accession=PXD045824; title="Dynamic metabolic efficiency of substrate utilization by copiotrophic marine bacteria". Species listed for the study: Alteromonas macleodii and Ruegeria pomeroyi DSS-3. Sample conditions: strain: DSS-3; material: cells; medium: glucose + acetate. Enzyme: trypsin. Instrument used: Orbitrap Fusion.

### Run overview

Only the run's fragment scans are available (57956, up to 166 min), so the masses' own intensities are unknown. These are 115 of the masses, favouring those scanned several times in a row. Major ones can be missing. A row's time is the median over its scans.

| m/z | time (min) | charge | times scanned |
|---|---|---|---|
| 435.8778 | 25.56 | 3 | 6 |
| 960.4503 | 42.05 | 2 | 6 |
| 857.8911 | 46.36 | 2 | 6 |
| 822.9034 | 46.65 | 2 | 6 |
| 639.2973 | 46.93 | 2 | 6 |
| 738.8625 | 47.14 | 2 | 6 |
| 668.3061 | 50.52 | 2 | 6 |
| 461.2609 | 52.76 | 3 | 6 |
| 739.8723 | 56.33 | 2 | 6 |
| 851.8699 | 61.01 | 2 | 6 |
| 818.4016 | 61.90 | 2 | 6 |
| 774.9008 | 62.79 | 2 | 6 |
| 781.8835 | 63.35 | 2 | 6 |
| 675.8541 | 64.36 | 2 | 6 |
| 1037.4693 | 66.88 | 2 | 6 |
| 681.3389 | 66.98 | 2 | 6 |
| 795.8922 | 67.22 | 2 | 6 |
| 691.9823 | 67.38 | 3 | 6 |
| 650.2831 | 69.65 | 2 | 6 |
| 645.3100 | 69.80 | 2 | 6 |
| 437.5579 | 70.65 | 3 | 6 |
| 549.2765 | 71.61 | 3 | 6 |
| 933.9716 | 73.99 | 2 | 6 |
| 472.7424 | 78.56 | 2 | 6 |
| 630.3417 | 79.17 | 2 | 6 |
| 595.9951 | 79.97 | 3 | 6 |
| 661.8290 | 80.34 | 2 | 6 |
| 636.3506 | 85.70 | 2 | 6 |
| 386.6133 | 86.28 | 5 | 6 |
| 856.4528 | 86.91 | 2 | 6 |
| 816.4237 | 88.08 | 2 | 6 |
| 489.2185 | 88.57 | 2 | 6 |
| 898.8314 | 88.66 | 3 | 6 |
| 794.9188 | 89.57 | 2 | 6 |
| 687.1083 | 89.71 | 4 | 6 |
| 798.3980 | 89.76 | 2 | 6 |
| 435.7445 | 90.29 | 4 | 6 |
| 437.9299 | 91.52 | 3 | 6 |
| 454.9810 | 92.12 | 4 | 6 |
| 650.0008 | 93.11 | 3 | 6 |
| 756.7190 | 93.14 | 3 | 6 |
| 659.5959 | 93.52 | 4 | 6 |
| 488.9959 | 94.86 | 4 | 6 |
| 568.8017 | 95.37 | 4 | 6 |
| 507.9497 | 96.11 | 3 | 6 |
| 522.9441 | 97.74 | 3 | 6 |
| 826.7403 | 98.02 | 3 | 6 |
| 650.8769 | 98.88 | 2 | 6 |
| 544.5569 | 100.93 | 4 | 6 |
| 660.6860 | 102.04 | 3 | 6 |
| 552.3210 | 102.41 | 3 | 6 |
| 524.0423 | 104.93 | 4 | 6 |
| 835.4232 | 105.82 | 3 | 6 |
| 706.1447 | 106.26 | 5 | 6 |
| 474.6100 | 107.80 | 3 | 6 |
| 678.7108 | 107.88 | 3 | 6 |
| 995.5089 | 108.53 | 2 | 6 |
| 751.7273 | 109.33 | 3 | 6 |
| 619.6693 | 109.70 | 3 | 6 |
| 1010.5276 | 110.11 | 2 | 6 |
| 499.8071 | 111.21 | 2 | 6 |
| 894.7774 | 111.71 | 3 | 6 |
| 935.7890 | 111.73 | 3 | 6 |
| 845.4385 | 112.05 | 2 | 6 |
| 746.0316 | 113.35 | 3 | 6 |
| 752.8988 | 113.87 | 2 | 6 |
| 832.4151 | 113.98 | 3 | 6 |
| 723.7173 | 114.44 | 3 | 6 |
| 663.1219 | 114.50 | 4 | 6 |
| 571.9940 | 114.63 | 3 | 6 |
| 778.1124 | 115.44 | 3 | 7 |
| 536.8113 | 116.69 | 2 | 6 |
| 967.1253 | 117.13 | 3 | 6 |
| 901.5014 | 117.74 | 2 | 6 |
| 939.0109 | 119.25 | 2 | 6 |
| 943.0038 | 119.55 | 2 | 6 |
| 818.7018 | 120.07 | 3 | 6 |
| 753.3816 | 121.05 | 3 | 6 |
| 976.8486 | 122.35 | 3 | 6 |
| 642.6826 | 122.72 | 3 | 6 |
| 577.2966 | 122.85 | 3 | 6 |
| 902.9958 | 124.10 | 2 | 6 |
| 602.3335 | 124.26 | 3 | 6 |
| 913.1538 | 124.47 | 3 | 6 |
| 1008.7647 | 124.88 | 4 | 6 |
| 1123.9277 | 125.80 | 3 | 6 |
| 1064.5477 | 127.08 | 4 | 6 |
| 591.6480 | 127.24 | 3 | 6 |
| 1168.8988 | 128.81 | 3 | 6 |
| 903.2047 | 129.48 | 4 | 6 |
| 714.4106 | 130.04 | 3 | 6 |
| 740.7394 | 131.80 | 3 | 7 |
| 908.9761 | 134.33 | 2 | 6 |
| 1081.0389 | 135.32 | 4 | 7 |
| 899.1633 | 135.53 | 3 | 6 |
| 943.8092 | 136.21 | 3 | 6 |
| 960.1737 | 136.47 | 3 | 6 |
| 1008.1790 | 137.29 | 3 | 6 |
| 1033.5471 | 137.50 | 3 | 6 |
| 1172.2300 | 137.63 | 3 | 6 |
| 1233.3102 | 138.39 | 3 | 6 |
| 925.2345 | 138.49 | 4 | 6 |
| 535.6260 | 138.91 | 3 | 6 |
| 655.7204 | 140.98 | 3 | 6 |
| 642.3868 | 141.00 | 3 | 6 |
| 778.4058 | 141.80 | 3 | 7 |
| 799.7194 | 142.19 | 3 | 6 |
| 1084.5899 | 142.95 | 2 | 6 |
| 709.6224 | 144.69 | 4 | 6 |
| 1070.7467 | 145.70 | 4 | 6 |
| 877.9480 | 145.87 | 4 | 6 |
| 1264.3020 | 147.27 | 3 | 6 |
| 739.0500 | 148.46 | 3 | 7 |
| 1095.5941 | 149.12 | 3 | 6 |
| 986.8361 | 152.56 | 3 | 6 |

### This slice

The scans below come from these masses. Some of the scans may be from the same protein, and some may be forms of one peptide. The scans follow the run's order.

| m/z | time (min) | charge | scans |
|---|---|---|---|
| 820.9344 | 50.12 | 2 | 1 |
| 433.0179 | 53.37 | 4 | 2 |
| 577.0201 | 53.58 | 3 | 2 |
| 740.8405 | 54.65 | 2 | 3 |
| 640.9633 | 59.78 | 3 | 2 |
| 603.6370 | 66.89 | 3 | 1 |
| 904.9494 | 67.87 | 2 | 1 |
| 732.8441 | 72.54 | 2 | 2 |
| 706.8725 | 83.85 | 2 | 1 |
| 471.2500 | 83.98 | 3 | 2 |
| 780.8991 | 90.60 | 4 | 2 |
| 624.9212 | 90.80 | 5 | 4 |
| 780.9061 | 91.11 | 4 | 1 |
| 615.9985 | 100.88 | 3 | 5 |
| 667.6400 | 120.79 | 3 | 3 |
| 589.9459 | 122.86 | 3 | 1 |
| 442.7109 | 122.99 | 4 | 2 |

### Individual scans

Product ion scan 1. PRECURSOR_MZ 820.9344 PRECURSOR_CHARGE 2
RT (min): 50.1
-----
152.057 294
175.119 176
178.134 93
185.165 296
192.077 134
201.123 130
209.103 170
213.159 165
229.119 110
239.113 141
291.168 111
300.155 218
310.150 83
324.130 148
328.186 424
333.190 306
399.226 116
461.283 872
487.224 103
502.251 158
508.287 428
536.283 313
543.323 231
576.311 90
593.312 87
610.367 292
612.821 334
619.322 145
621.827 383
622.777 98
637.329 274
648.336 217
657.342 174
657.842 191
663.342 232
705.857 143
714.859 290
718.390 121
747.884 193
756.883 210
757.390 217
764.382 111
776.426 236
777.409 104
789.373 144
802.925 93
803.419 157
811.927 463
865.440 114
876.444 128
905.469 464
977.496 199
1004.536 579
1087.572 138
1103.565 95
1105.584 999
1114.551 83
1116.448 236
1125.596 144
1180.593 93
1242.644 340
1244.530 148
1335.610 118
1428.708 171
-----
Peptide: LVDAHTVELSDGTRK, near certain, 99%
From: Glutathione reductase (gor, Q5LTT4)
Assignments: {"y4": 461.283, "y5": 576.311, "y6": 663.342, "y7": 776.426, "y8": 905.469, "y9": 1004.536, "y10": 1105.584, "y11": 1242.644, "y11²⁺": 621.827, "y12²⁺": 657.342, "y13": 1428.708, "y13²⁺": 714.859, "b2": 213.159, "b3": 328.186, "b4": 399.226, "b5": 536.283, "b6": 637.329, "b8": 865.440, "b11": 1180.593, "b14²⁺": 747.884, "y10-H2O": 1087.572, "y11-H2O²⁺": 612.821, "y12-H2O²⁺": 648.336, "y13-H2O²⁺": 705.857, "b6-H2O": 619.322, "b7-H2O": 718.390, "a2": 185.165, "a5": 508.287, "precursor-H2O²⁺": 811.927, "int TV": 201.123, "int AH": 209.103, "int VE": 229.119, "int HT": 239.113, "int AHT": 310.150, "int DAH": 324.130, "y12²⁺ isotope": 657.842}

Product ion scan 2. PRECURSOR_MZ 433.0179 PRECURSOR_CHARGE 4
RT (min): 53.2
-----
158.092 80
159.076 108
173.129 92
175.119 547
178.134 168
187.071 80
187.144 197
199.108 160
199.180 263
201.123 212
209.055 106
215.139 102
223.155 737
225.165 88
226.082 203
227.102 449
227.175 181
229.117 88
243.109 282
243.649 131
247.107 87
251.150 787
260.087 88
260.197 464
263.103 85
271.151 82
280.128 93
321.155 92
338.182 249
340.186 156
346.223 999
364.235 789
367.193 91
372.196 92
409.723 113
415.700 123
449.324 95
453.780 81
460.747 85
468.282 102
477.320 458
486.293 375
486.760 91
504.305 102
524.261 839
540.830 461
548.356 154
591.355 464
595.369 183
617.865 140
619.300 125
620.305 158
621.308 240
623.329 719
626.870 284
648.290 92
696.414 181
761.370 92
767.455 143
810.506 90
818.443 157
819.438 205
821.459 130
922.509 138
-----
Peptide: HILIATGGRPVKPEIK, near certain, 99%
From: Glutathione reductase (gor, Q5LTT4)
Assignments: {"y2": 260.197, "y4": 486.293, "y4²⁺": 243.649, "y7": 810.506, "y10²⁺": 540.830, "y11²⁺": 591.355, "y12²⁺": 626.870, "b2": 251.150, "b3": 364.235, "b4": 477.320, "b5": 548.356, "y4-H2O": 468.282, "y12-H2O²⁺": 617.865, "b3-H2O": 346.223, "a2": 223.155, "a4": 449.324, "int TG": 159.076, "int PE-CO": 199.108, "int IL-CO": 199.180, "int PE": 227.102, "int IL": 227.175, "int GGR": 271.151, "int PEI": 340.186}

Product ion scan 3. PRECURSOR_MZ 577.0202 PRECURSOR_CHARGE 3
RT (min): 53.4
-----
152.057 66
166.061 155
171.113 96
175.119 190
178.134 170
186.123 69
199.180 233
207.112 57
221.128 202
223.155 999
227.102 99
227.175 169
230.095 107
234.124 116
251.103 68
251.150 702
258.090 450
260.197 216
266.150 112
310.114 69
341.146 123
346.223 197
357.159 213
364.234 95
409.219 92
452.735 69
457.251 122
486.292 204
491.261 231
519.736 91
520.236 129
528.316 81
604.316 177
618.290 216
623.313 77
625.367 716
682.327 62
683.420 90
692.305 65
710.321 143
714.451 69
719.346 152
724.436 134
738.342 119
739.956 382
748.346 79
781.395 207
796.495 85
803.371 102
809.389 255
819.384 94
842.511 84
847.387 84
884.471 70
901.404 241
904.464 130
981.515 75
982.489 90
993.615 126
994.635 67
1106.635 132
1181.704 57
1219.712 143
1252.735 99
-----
The same neutral mass as scan 2, at another charge and at about the same time. The peaks in common include scan 2's b2, b3, y2 and y4.
Peptide: HILIATGGRPVKPEIK, very likely, 90%
From: Glutathione reductase (gor, Q5LTT4)
Assignments: {"y2": 260.197, "y4": 486.292, "y11": 1181.704, "y12": 1252.735, "y13²⁺": 683.420, "y14²⁺": 739.956, "y15²⁺": 796.495, "b2": 251.150, "b3": 364.234, "b3-H2O": 346.223, "a2": 223.155}
Looks chimeric with: AVPC[Carbamidomethyl]VPPGQVK (2+), giving b2 171.113, y5 528.316, y6 625.367, y7 724.436, y8 884.471, y9 981.515

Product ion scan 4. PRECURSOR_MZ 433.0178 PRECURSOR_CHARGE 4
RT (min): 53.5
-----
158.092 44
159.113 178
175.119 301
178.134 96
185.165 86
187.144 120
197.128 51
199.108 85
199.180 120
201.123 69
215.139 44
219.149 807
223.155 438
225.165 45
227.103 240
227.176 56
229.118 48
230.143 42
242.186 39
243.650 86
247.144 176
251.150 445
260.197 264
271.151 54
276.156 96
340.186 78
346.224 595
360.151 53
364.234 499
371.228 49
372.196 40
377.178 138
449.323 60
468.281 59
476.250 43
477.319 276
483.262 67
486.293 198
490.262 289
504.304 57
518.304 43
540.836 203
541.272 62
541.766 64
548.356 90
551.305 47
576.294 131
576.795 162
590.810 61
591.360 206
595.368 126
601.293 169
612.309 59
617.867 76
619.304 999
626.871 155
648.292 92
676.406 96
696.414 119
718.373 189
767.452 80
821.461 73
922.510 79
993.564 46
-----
Same precursor as scan 2 and at about the same time. The peaks in common include scan 2's b4, b5, y2, y4, y4²⁺, y10²⁺, y11²⁺ and y12²⁺.
Peptide: HILIATGGRPVKPEIK, very likely, 90%
From: Glutathione reductase (gor, Q5LTT4)
Assignments: {"y2": 260.197, "y4": 486.293, "y4²⁺": 243.650, "y10²⁺": 540.836, "y11²⁺": 591.360, "y12²⁺": 626.871, "b2": 251.150, "b3": 364.234, "b4": 477.319, "b5": 548.356, "y2-H2O": 242.186, "y3-H2O": 371.228, "y4-H2O": 468.281, "y12-H2O²⁺": 617.867, "b3-H2O": 346.224, "a2": 223.155, "a4": 449.323, "int GGR": 271.151, "int PEI": 340.186}

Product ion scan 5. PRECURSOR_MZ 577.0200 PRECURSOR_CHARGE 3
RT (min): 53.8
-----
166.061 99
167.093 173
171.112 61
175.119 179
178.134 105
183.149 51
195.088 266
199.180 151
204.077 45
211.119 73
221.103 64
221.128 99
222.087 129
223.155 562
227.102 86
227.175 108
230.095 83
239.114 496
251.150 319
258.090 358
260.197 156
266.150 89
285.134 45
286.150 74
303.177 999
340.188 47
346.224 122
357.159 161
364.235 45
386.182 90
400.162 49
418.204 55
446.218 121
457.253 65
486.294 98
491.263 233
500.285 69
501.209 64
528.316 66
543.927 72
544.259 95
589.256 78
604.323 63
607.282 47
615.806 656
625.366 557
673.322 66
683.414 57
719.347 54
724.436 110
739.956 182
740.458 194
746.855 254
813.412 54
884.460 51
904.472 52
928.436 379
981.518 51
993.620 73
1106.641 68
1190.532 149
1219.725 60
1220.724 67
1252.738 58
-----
The same precursor as scan 3 and at about the same time. The peaks in common include that scan's b2, b3, y2, y4, y12, y13²⁺ and y14²⁺.
Peptide: HILIATGGRPVKPEIK, very likely, 90%
From: Glutathione reductase (gor, Q5LTT4)
Assignments: {"y2": 260.197, "y4": 486.294, "y12": 1252.738, "y13²⁺": 683.414, "y14²⁺": 739.956, "b2": 251.150, "b3": 364.235, "b3-H2O": 346.224, "b10-NH3²⁺": 500.285, "a2": 223.155, "y14²⁺ isotope": 740.458}

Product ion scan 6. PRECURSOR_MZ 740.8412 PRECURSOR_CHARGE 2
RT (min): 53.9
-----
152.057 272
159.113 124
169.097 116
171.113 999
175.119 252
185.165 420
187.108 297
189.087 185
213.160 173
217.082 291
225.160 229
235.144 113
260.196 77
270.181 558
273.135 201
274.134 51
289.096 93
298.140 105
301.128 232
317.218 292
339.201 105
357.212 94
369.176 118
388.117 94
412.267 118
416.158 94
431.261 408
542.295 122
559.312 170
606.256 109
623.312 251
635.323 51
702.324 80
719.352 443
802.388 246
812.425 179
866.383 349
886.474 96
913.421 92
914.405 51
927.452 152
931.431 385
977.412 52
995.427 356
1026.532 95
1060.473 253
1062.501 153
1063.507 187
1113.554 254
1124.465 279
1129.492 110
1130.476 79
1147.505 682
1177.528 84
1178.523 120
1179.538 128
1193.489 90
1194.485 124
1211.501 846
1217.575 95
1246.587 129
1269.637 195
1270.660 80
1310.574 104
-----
Peptide: GLVSEEM[Oxidation]C[Carbamidomethyl]QNGIK, near certain, 99%
From: Glutathione reductase (gor, Q5LTT4)
Assignments: {"y2": 260.196, "y3": 317.218, "y4": 431.261, "y6": 719.352, "y7": 866.383, "y8": 995.427, "y9": 1124.465, "y10": 1211.501, "y10²⁺": 606.256, "y11": 1310.574, "b2": 171.113, "b3": 270.181, "b4": 357.212, "y5-NH3": 542.295, "y6-NH3": 702.324, "y7-CH4SO": 802.388, "y8-CH4SO": 931.431, "y8-H2O": 977.412, "y9-CH4SO": 1060.473, "y10-CH4SO": 1147.505, "y10-H2O": 1193.489, "y10-NH3": 1194.485, "b4-H2O": 339.201, "int VS-CO": 159.113, "int VS-H2O": 169.097, "int LV-CO": 185.165, "int VS": 187.108, "int SE-CO": 189.087, "int LV": 213.160, "int SE": 217.082, "int C[Carbamidomethyl]Q": 289.096}

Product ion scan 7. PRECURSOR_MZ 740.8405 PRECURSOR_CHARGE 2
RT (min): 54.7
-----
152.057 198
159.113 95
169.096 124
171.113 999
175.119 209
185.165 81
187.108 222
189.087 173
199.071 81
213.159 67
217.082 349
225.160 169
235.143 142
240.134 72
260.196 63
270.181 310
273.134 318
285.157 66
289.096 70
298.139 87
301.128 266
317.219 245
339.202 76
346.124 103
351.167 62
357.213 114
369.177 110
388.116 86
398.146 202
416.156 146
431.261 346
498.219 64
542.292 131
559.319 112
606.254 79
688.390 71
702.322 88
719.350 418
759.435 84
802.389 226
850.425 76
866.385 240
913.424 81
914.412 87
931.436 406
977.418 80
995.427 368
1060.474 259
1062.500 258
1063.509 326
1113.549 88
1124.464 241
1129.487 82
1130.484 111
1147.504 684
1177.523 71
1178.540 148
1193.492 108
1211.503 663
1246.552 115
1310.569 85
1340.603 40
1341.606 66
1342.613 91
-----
Same precursor as scan 6. The peaks in common include that scan's y4, y6, y7, y8, y9, y10, y10²⁺ and y11.
Peptide: GLVSEEM[Oxidation]C[Carbamidomethyl]QNGIK, near certain, 99%
From: Glutathione reductase (gor, Q5LTT4)
Assignments: {"y2": 260.196, "y3": 317.219, "y4": 431.261, "y5": 559.319, "y6": 719.350, "y7": 866.385, "y8": 995.427, "y8²⁺": 498.219, "y9": 1124.464, "y10": 1211.503, "y10²⁺": 606.254, "y11": 1310.569, "b2": 171.113, "b3": 270.181, "b4": 357.213, "y5-NH3": 542.292, "y6-NH3": 702.322, "y7-CH4SO": 802.389, "y8-CH4SO": 931.436, "y8-H2O": 977.418, "y9-CH4SO": 1060.474, "y10-CH4SO": 1147.504, "y10-H2O": 1193.492, "b4-H2O": 339.202, "int VS-CO": 159.113, "int VS-H2O": 169.096, "int LV-CO": 185.165, "int VS": 187.108, "int SE-CO": 189.087, "int SE-H2O": 199.071, "int LV": 213.159, "int SE": 217.082, "int NGI": 285.157, "int C[Carbamidomethyl]Q": 289.096, "int SEE": 346.124}
Looks chimeric with: HYDPDEMVMGKR (2+), giving y1 175.119, b2 301.128, b3 416.156, y7 850.425, y9 1062.500, y11 1340.603

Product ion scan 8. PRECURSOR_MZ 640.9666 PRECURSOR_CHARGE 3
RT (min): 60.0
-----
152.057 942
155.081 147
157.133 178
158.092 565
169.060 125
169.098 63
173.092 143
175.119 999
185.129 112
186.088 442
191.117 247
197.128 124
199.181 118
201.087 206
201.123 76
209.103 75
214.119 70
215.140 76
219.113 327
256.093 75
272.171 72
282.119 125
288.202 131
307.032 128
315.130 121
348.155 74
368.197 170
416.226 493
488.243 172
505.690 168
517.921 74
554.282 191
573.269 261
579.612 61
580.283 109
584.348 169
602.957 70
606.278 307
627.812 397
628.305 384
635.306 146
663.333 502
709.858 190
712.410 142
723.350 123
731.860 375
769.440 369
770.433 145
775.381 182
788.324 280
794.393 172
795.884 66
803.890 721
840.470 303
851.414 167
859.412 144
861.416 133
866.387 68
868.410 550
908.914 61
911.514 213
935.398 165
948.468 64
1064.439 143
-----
Peptide: NAEGSHAFAATEEQFRR, near certain, 99%
From: Cell division protein ZipA (SPO1053, Q5LUK1)
Assignments: {"y1": 175.119, "y5²⁺": 368.197, "y9²⁺": 554.282, "y10²⁺": 627.812, "y11²⁺": 663.333, "y12²⁺": 731.860, "y13²⁺": 775.381, "y14²⁺": 803.890, "y15²⁺": 868.410, "y16³⁺": 602.957, "b2": 186.088, "b3": 315.130, "y12-NH3²⁺": 723.350, "y15-H2O²⁺": 859.412, "b2-NH3": 169.060, "a2": 158.092, "int AT-H2O": 155.081, "int AT": 173.092, "int AF-CO": 191.117, "int AE": 201.087, "int HA": 209.103, "int AF": 219.113, "int GSH": 282.119}

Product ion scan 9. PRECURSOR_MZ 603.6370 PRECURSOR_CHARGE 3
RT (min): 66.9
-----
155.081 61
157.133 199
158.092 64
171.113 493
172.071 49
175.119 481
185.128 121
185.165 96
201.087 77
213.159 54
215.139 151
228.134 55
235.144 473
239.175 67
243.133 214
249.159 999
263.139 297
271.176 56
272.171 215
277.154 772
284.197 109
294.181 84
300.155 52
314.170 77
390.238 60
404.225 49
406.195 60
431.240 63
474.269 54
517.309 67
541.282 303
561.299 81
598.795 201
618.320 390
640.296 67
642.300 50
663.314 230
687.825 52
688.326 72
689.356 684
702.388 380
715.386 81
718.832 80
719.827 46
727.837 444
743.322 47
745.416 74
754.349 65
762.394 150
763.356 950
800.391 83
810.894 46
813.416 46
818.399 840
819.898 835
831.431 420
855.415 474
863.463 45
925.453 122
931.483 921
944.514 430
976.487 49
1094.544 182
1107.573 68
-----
Peptide: VALAEEDRYGGTC[Carbamidomethyl]VIR, near certain, 99%
From: Glutathione reductase (gor, Q5LTT4)
Assignments: {"y1": 175.119, "y7": 762.394, "y8": 925.453, "y9²⁺": 541.282, "y10²⁺": 598.795, "y11²⁺": 663.314, "y12²⁺": 727.837, "y13²⁺": 763.356, "y14²⁺": 819.898, "y15²⁺": 855.415, "b2": 171.113, "b3": 284.197, "y1-NH3": 158.092, "y2-NH3": 271.176, "y12-H2O²⁺": 718.832, "y13-H2O²⁺": 754.349, "y14-H2O²⁺": 810.894, "int LAE": 314.170}
Looks chimeric with: IYIEAGSGIER (2+), giving b2 277.154, b3 390.238, y4 474.269, y5 561.299, y6 618.320, y7 689.356, y8 818.399, y9 931.483, y10 1094.544

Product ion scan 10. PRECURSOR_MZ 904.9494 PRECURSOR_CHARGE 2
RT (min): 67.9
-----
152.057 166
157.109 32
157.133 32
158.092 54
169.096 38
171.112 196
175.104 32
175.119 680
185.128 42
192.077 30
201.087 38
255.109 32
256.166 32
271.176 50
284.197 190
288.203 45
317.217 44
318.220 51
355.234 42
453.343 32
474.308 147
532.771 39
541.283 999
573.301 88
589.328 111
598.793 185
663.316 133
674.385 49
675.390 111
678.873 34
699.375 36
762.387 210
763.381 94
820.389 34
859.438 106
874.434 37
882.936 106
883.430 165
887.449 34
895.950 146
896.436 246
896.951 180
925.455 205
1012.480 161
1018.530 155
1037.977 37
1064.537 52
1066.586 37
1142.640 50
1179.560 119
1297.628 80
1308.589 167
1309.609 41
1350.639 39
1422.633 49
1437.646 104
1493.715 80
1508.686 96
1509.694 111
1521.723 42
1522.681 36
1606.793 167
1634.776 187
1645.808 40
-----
The same neutral mass as scan 9, at another charge. Recurring here: scan 9's b2, b3, y1, y7, y8, y9²⁺, y10²⁺ and y11²⁺.
Peptide: VALAEEDRYGGTC[Carbamidomethyl]VIR, near certain, 99%
From: Glutathione reductase (gor, Q5LTT4)
Assignments: {"y1": 175.119, "y2": 288.203, "y7": 762.387, "y8": 925.455, "y9²⁺": 541.283, "y10²⁺": 598.793, "y11²⁺": 663.316, "b2": 171.112, "b3": 284.197, "b4": 355.234, "b13": 1422.633, "b15": 1634.776, "y1-H2O": 157.109, "y1-NH3": 158.092, "y2-NH3": 271.176, "y9-NH3": 1064.537, "y9-NH3²⁺": 532.771, "y10-NH3": 1179.560, "y11-NH3": 1308.589, "y12-NH3": 1437.646, "y13-NH3": 1508.686, "a15": 1606.793, "precursor-H2O²⁺": 895.950, "precursor-NH3²⁺": 896.436, "int AL-CO": 157.133, "int AL": 185.128, "int AE": 201.087, "int ALA": 256.166, "y13-NH3 isotope": 1509.694}

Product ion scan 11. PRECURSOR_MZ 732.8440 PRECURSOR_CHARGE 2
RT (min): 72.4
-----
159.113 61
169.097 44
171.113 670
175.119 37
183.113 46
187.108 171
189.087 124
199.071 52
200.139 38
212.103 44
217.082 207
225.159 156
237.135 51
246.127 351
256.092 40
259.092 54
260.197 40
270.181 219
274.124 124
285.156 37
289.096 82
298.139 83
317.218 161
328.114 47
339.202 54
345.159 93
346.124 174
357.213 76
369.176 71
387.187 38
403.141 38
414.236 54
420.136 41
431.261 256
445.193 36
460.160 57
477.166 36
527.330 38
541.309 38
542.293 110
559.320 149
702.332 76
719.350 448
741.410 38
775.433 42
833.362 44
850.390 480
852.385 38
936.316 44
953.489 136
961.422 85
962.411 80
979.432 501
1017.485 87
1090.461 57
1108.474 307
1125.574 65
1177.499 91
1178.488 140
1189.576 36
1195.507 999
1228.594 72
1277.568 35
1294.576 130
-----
Compared with scan 7, this peptide measures about 15.99 Da lighter. The peaks in common include that scan's b2, b3, b4, y2, y3, y4, y5 and y6. Moved by the same mass: scan 7's y7 to 850.390, y8 to 979.432, y9 to 1108.474, y10 to 1195.507, y11 to 1294.576.
Peptide: GLVSEEMC[Carbamidomethyl]QNGIK, near certain, 99%
From: Glutathione reductase (gor, Q5LTT4)
Assignments: {"y2": 260.197, "y3": 317.218, "y4": 431.261, "y5": 559.320, "y6": 719.350, "y7": 850.390, "y8": 979.432, "y9": 1108.474, "y10": 1195.507, "y11": 1294.576, "b2": 171.113, "b3": 270.181, "b4": 357.213, "y4-NH3": 414.236, "y5-NH3": 542.293, "y7-NH3": 833.362, "y8-H2O": 961.422, "y8-NH3": 962.411, "y9-H2O": 1090.461, "y10-H2O": 1177.499, "y10-NH3": 1178.488, "b4-H2O": 339.202, "int VS-CO": 159.113, "int VS-H2O": 169.097, "int VS": 187.108, "int SE-CO": 189.087, "int SE-H2O": 199.071, "int SE": 217.082, "int EE": 259.092, "int NGI": 285.156, "int C[Carbamidomethyl]Q": 289.096, "int SEE-H2O": 328.114, "int SEE": 346.124, "int C[Carbamidomethyl]QN": 403.141, "int MC[Carbamidomethyl]Q": 420.136, "int VSEE": 445.193, "int C[Carbamidomethyl]QNG": 460.160, "int SEEM": 477.166}

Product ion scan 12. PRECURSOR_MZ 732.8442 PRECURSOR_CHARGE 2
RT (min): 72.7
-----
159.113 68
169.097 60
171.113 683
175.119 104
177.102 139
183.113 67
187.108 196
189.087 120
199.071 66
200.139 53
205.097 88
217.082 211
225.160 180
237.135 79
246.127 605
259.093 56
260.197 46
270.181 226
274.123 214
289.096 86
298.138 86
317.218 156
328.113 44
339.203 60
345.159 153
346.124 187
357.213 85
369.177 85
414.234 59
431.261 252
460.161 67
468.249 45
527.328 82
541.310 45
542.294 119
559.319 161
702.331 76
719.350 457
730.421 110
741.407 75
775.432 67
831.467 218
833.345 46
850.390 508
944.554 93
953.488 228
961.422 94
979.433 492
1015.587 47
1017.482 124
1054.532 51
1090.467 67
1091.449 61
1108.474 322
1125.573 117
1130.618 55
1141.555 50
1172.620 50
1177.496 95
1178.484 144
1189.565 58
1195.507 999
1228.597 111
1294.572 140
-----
Same precursor as scan 11 and at about the same time. Recurring here: that scan's y4, y5, y6, y7, y8, y9, y10 and y11.
Peptide: GLVSEEMC[Carbamidomethyl]QNGIK, near certain, 99%
From: Glutathione reductase (gor, Q5LTT4)
Assignments: {"y2": 260.197, "y3": 317.218, "y4": 431.261, "y5": 559.319, "y6": 719.350, "y7": 850.390, "y8": 979.433, "y9": 1108.474, "y10": 1195.507, "y11": 1294.572, "b2": 171.113, "b3": 270.181, "b4": 357.213, "y4-NH3": 414.234, "y5-NH3": 542.294, "y8-H2O": 961.422, "y9-H2O": 1090.467, "y9-NH3": 1091.449, "y10-H2O": 1177.496, "y10-NH3": 1178.484, "b4-H2O": 339.203, "b5-H2O": 468.249, "int VS-CO": 159.113, "int VS-H2O": 169.097, "int VS": 187.108, "int SE-CO": 189.087, "int SE-H2O": 199.071, "int SE": 217.082, "int EE": 259.093, "int C[Carbamidomethyl]Q": 289.096, "int SEE-H2O": 328.113, "int SEE": 346.124, "int C[Carbamidomethyl]QNG": 460.161}

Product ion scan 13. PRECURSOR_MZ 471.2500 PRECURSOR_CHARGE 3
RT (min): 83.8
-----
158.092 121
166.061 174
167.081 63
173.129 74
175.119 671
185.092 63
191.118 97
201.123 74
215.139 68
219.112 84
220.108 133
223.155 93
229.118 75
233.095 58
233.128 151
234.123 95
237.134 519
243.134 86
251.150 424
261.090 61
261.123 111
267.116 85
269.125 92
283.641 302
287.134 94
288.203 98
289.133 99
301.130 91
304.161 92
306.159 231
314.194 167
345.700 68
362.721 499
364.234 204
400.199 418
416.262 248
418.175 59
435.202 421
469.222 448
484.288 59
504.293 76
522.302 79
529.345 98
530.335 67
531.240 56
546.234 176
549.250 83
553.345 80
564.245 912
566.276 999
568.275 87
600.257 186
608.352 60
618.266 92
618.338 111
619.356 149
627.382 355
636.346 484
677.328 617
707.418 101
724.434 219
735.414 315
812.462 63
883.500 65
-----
Peptide: LHLGTNVLEMER, near certain, 99%
From: Glutathione reductase (gor, Q5LTT4)
Assignments: {"y1": 175.119, "y2": 304.161, "y3": 435.202, "y4": 564.245, "y5": 677.328, "b2": 251.150, "b3": 364.234, "b5": 522.302, "b6": 636.346, "b7": 735.414, "y1-NH3": 158.092, "y2-NH3": 287.134, "y3-NH3": 418.175, "y4-H2O": 546.234, "b5-H2O": 504.293, "b6-H2O": 618.338, "a2": 223.155, "a6": 608.352, "a7": 707.418}
Looks chimeric with: VHYMSLDPYMR (3+), giving b2 237.134, y2 306.159, b3 400.199, y3 469.222, b4 531.240, y4 566.276, b5 618.266

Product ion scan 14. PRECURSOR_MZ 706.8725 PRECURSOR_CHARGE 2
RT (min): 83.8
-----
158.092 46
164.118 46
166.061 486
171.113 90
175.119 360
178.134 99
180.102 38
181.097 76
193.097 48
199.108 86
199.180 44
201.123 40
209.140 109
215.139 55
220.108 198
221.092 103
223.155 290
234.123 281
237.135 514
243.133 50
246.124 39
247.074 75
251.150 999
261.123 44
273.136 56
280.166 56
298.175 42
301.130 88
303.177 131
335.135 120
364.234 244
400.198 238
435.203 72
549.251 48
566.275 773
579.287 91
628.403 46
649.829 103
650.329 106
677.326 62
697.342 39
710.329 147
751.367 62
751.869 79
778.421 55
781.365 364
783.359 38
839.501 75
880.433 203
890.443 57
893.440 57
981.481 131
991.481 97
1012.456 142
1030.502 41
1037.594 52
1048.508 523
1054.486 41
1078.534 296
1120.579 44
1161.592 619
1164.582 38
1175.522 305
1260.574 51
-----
Peptide: LHLGTNVLEMER isolated at M+1, near certain, 99%
From: Glutathione reductase (gor, Q5LTT4)
Assignments: {"y1": 175.119, "y3": 435.203, "y5": 677.326, "y7": 890.443, "y8": 991.481, "y9": 1048.508, "y10": 1161.592, "y11²⁺": 649.829, "b2": 251.150, "b3": 364.234, "y1-NH3": 158.092, "y9-H2O": 1030.502, "a2": 223.155, "y11²⁺ isotope": 650.329}

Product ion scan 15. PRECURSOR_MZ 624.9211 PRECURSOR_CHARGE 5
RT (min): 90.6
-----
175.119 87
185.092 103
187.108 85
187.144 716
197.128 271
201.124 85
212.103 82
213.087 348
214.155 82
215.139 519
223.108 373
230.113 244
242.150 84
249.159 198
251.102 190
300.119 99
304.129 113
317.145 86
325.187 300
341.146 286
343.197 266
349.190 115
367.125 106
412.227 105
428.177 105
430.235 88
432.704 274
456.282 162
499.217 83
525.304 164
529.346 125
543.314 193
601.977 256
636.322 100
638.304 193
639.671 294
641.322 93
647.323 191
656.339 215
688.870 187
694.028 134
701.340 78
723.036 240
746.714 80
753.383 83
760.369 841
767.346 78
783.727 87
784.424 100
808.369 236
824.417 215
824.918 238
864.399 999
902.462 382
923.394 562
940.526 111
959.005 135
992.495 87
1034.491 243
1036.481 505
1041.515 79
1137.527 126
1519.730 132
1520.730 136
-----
Peptide: LTQLSPDQASYIGVKPEGPFKPEHYRY, near certain, 99%
From: Adenosylhomocysteinase (ahcY, Q5LLR0)
Assignments: {"y4": 638.304, "y5": 767.346, "y6": 864.399, "y6²⁺": 432.704, "y7": 992.495, "y10²⁺": 647.323, "y12": 1519.730, "y12²⁺": 760.369, "y13²⁺": 824.417, "y15²⁺": 902.462, "y15³⁺": 601.977, "y16²⁺": 959.005, "y16³⁺": 639.671, "y17³⁺": 694.028, "y18³⁺": 723.036, "y19³⁺": 746.714, "b2": 215.139, "b3": 343.197, "b4": 456.282, "b5": 543.314, "b10": 1041.515, "b2-H2O": 197.128, "b3-H2O": 325.187, "b5-H2O": 525.304, "a2": 187.144, "int SP": 185.092, "int LS": 201.124, "int TQ-H2O": 212.103, "int PD": 213.087, "int QL-CO": 214.155, "int SY-CO": 223.108, "int TQ": 230.113, "int QL": 242.150, "int SY": 251.102, "int SPD": 300.119, "int PDQ": 341.146, "int SPDQ": 428.177, "int PDQAS": 499.217, "int PEGPFK": 656.339, "y13²⁺ isotope": 824.918, "y12 isotope": 1520.730}

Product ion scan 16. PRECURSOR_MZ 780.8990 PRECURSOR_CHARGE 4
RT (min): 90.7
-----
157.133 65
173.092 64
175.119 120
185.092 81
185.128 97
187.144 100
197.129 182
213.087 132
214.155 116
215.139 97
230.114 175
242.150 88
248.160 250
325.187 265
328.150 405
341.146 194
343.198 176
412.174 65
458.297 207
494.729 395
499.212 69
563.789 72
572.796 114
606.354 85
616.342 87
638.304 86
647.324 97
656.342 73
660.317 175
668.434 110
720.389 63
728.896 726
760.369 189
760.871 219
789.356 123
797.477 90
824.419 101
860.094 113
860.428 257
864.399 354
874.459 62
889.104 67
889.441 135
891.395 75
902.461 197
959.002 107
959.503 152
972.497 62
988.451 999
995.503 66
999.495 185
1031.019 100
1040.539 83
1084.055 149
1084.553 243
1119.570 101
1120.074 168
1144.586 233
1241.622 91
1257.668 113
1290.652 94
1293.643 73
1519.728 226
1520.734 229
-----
Same neutral mass as scan 15, in a different charge state and at about the same time. Shared peaks include scan 15's y4, y6, y10²⁺, y12, y12²⁺, y13²⁺, y15²⁺ and y16²⁺.
Peptide: LTQLSPDQASYIGVKPEGPFKPEHYRY, near certain, 99%
From: Adenosylhomocysteinase (ahcY, Q5LLR0)
Assignments: {"y4": 638.304, "y6": 864.399, "y10": 1293.643, "y10²⁺": 647.324, "y12": 1519.728, "y12²⁺": 760.369, "y13²⁺": 824.419, "y15²⁺": 902.461, "y16²⁺": 959.002, "y17²⁺": 1040.539, "y18²⁺": 1084.055, "y19²⁺": 1119.570, "y22³⁺": 860.094, "y23³⁺": 889.104, "b2": 215.139, "b3": 343.198, "b2-H2O": 197.129, "b3-H2O": 325.187, "a2": 187.144, "int PDQ": 341.146, "int PDQAS": 499.212, "int PEGPFK": 656.342, "y12²⁺ isotope": 760.871, "y22³⁺ isotope": 860.428, "y23³⁺ isotope": 889.441, "y16²⁺ isotope": 959.503, "y18²⁺ isotope": 1084.553, "y19²⁺ isotope": 1120.074, "y12 isotope": 1520.734}

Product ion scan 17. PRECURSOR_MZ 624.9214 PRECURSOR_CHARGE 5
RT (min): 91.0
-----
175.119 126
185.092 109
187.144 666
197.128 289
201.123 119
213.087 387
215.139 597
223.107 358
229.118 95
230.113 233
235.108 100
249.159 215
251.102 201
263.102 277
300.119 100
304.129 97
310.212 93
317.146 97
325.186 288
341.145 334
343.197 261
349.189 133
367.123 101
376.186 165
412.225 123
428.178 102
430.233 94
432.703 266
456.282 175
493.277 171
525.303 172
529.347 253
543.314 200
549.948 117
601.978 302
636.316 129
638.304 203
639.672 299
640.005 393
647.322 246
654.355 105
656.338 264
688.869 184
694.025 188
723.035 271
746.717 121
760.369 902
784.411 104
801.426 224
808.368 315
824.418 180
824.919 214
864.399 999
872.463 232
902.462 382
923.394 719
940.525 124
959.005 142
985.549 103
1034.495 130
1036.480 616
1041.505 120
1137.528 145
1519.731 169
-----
The same precursor as scan 15 and at about the same time. Shared peaks include that scan's y13²⁺, y15²⁺, y15³⁺, y16²⁺, y16³⁺, y17³⁺, y18³⁺ and y19³⁺.
Peptide: LTQLSPDQASYIGVKPEGPFKPEHYRY, near certain, 99%
From: Adenosylhomocysteinase (ahcY, Q5LLR0)
Assignments: {"y4": 638.304, "y6": 864.399, "y6²⁺": 432.703, "y10²⁺": 647.322, "y12": 1519.731, "y12²⁺": 760.369, "y13²⁺": 824.418, "y13³⁺": 549.948, "y15²⁺": 902.462, "y15³⁺": 601.978, "y16²⁺": 959.005, "y16³⁺": 639.672, "y17³⁺": 694.025, "y18³⁺": 723.035, "y19³⁺": 746.717, "b2": 215.139, "b3": 343.197, "b4": 456.282, "b5": 543.314, "b15²⁺": 801.426, "b2-H2O": 197.128, "b3-H2O": 325.186, "b5-H2O": 525.303, "a2": 187.144, "int SP": 185.092, "int LS": 201.123, "int PD": 213.087, "int SY-CO": 223.107, "int TQ": 230.113, "int SY": 251.102, "int SPD": 300.119, "int PDQ": 341.145, "int SPDQ": 428.178, "int PEGPFK": 656.338, "y16³⁺ isotope": 640.005, "y13²⁺ isotope": 824.919}

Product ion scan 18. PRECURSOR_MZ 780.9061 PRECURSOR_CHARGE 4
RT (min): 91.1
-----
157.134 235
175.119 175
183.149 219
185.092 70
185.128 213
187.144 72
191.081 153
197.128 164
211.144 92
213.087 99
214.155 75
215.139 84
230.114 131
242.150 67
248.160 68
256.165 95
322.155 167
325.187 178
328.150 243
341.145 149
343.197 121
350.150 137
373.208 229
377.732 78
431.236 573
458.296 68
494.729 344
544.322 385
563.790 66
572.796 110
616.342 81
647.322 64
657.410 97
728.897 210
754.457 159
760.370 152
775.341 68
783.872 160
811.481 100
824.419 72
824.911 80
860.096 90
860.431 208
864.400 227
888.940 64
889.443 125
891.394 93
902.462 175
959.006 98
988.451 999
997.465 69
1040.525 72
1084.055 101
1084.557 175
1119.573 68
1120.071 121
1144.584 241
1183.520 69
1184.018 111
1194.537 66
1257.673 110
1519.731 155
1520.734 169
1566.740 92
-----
Same neutral mass as scan 17, at another charge and at about the same time. Shared peaks include scan 17's b3, y6, y10²⁺, y12, y12²⁺, y13²⁺, y15²⁺ and y16²⁺.
Peptide: LTQLSPDQASYIGVKPEGPFKPEHYRY, very likely, 90%
From: Adenosylhomocysteinase (ahcY, Q5LLR0)
Assignments: {"y6": 864.400, "y10²⁺": 647.322, "y12": 1519.731, "y12²⁺": 760.370, "y13²⁺": 824.419, "y15²⁺": 902.462, "y16²⁺": 959.006, "y18²⁺": 1084.055, "y19²⁺": 1119.573, "y22³⁺": 860.096, "b2": 215.139, "b3": 343.197, "b2-H2O": 197.128, "b3-H2O": 325.187, "a2": 187.144, "int PDQ": 341.145, "y22³⁺ isotope": 860.431, "y18²⁺ isotope": 1084.557, "y19²⁺ isotope": 1120.071, "y12 isotope": 1520.734}
Looks chimeric with: ALAAGDTEHGC[Carbamidomethyl]TVHEVTSELDDGPILGQAR (4+), giving y1 175.119, b2 185.128, b3 256.165, y4 431.236, y5 544.322, y7 754.457, y8 811.481

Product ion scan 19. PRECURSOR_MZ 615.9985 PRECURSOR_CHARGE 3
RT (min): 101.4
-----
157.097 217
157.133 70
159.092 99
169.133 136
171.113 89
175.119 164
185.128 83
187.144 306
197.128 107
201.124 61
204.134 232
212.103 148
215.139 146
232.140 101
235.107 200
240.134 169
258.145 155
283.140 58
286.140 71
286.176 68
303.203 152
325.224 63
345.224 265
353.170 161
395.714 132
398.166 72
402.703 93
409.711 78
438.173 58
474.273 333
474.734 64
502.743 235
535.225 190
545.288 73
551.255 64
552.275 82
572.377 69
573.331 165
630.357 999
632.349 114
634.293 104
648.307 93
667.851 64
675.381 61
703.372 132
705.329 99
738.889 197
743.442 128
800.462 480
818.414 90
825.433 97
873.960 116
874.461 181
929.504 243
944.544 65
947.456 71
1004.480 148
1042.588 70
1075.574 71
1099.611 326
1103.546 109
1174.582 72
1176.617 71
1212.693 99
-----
Peptide: VPNADHLGLEGLGVELGR, near certain, 99%
From: Glutathione reductase (gor, Q5LTT4)
Assignments: {"y1": 175.119, "y2": 232.140, "y3": 345.224, "y5": 573.331, "y6": 630.357, "y7": 743.442, "y8": 800.462, "y9": 929.504, "y10": 1042.588, "y11": 1099.611, "y12": 1212.693, "y13²⁺": 675.381, "y16²⁺": 825.433, "y17²⁺": 873.960, "b2": 197.128, "b6": 634.293, "b8²⁺": 402.703, "b11": 1103.546, "b11²⁺": 552.275, "a2": 169.133, "int LG": 171.113, "int PN": 212.103, "int PNA": 283.140, "int GVE": 286.140, "int PNAD": 398.166, "int NADH": 438.173, "int PNADH": 535.225, "int PNADHL": 648.307, "y17²⁺ isotope": 874.461}
Looks chimeric with: GVTLAAASTMEKDLGVVGK (3+), giving b2 157.097, y2 204.134, b3 258.145, y3 303.203, y6 572.377, y9 944.544, y10 1075.574

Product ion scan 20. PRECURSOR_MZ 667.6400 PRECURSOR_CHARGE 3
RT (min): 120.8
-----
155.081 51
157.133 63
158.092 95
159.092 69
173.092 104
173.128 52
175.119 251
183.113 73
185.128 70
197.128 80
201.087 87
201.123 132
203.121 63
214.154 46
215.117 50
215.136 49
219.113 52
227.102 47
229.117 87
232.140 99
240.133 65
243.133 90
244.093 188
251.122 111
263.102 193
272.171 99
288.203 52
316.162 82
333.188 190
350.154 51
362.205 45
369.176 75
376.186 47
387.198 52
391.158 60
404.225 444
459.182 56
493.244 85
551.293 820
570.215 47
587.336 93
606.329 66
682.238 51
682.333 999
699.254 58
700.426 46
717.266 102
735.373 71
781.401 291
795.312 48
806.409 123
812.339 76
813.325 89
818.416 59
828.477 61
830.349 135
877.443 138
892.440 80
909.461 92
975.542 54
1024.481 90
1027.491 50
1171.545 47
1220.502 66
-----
Peptide: ATNGDEELFDQVMFATGR, near certain, 99%
From: Glutathione reductase (gor, Q5LTT4)
Assignments: {"y1": 175.119, "y2": 232.140, "y3": 333.188, "y4": 404.225, "y5": 551.293, "y6": 682.333, "y7": 781.401, "y8": 909.461, "y9": 1024.481, "y10": 1171.545, "b2": 173.092, "b5": 459.182, "b7": 717.266, "b8": 830.349, "b11": 1220.502, "y1-NH3": 158.092, "y3-NH3": 316.162, "y4-NH3": 387.198, "y8-NH3": 892.440, "b2-H2O": 155.081, "b6-H2O": 570.215, "b7-H2O": 699.254, "b8-H2O": 812.339, "b8-NH3": 813.325, "int FA": 219.113, "int EL": 243.133, "int DQ": 244.093, "int FD": 263.102, "int MFA": 350.154, "int LFD": 376.186, "int FDQ": 391.158}

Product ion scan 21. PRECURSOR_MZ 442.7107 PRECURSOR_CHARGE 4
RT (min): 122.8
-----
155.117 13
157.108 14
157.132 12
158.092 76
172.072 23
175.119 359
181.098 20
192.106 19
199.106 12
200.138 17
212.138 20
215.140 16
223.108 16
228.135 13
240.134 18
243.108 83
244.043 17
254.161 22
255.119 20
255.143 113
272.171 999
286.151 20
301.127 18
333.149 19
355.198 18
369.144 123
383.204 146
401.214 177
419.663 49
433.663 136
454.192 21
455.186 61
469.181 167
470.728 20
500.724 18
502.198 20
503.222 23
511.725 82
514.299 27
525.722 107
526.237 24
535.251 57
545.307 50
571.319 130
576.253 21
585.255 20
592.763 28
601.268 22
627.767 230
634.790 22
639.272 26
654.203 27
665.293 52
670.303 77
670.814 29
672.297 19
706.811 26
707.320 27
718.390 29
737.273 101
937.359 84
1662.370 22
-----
Peptide: C[Carbamidomethyl]FDDNERLTLPMTR, very likely, 85%
From: Site-specific recombinase, phage integrase family (SPO2390, Q5LQT3)
Assignments: {"y1": 175.119, "y6": 718.390, "b7": 937.359, "b7²⁺": 469.181, "b8²⁺": 525.722, "b9²⁺": 576.253, "y1-H2O": 157.108, "y1-NH3": 158.092, "b11-H2O²⁺": 672.297}

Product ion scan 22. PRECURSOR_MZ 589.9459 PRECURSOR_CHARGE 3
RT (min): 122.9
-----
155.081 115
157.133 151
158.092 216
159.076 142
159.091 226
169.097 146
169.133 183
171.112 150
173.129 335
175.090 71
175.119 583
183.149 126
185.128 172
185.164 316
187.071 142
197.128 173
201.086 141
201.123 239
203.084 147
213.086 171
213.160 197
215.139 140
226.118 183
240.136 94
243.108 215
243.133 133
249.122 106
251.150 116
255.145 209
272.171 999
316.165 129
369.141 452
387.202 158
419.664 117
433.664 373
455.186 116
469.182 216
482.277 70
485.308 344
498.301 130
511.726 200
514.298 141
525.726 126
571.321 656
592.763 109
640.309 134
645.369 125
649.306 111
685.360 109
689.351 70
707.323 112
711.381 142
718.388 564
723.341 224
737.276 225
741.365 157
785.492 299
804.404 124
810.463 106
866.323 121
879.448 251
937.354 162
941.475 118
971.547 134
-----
The same neutral mass as scan 21, in a different charge state and at about the same time. The peaks in common include that scan's b7, b7²⁺, b8²⁺, y1 and y6.
Peptide: C[Carbamidomethyl]FDDNERLTLPMTR, likely, 75%
From: Site-specific recombinase, phage integrase family (SPO2390, Q5LQT3), if the peptide is right
Assignments: {"y1": 175.119, "y6": 718.388, "y13²⁺": 804.404, "b7": 937.354, "b7²⁺": 469.182, "b8²⁺": 525.726, "y1-NH3": 158.092}

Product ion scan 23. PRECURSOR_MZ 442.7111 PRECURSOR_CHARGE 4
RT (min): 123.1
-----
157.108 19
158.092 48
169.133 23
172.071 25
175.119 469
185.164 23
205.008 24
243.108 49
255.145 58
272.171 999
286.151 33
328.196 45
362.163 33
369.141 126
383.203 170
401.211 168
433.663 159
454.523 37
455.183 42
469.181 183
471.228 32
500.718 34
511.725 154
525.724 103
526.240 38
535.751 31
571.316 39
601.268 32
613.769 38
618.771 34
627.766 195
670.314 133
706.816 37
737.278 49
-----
Same precursor as scan 21 and at about the same time. Shared peaks include scan 21's b7²⁺, b8²⁺ and y1.
Peptide: C[Carbamidomethyl]FDDNERLTLPMTR, toss-up, 60%
From: Site-specific recombinase, phage integrase family (SPO2390, Q5LQT3), if the peptide is right
Assignments: {"y1": 175.119, "b7²⁺": 469.181, "b8²⁺": 525.724, "y1-H2O": 157.108, "y1-NH3": 158.092}

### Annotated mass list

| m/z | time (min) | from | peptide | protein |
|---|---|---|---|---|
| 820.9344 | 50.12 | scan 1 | LVDAHTVELSDGTRK | gor |
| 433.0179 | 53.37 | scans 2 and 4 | HILIATGGRPVKPEIK | gor |
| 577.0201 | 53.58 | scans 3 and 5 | HILIATGGRPVKPEIK | gor |
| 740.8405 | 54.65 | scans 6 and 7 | GLVSEEM[Oxidation]C[Carbamidomethyl]QNGIK | gor |
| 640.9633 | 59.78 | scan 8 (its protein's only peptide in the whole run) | NAEGSHAFAATEEQFRR | Cell division protein ZipA (Q5LUK1) (rests on one peptide) |
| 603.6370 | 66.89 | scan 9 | VALAEEDRYGGTC[Carbamidomethyl]VIR | gor |
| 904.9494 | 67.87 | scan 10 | VALAEEDRYGGTC[Carbamidomethyl]VIR | gor |
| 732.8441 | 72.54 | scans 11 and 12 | GLVSEEMC[Carbamidomethyl]QNGIK | gor |
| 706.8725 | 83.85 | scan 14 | LHLGTNVLEMER isolated at M+1 | gor |
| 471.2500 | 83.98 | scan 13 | LHLGTNVLEMER | gor |
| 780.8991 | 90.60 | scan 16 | LTQLSPDQASYIGVKPEGPFKPEHYRY | ahcY |
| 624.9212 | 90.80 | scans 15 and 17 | LTQLSPDQASYIGVKPEGPFKPEHYRY | ahcY |
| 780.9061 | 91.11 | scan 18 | LTQLSPDQASYIGVKPEGPFKPEHYRY | ahcY |
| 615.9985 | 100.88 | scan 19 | VPNADHLGLEGLGVELGR | gor |
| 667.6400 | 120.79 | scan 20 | ATNGDEELFDQVMFATGR | gor |
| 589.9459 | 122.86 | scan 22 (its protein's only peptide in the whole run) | C[Carbamidomethyl]FDDNERLTLPMTR (uncertain) | Site-specific recombinase, phage integrase family (Q5LQT3), if the peptide is right (rests on one peptide) |
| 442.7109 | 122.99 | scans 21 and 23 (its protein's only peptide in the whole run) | C[Carbamidomethyl]FDDNERLTLPMTR | Site-specific recombinase, phage integrase family (Q5LQT3) (rests on one peptide) |

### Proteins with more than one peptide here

- Scans 1, 2, 3, 4, 5, 6, 7, 9, 10, 11, 12, 13, 14, 19 and 20: 7 peptides of Glutathione reductase (gor, Q5LTT4). These scans cover residues 31-46, 117-131, 135-150, 213-237 and 246-281 of its 452 residues.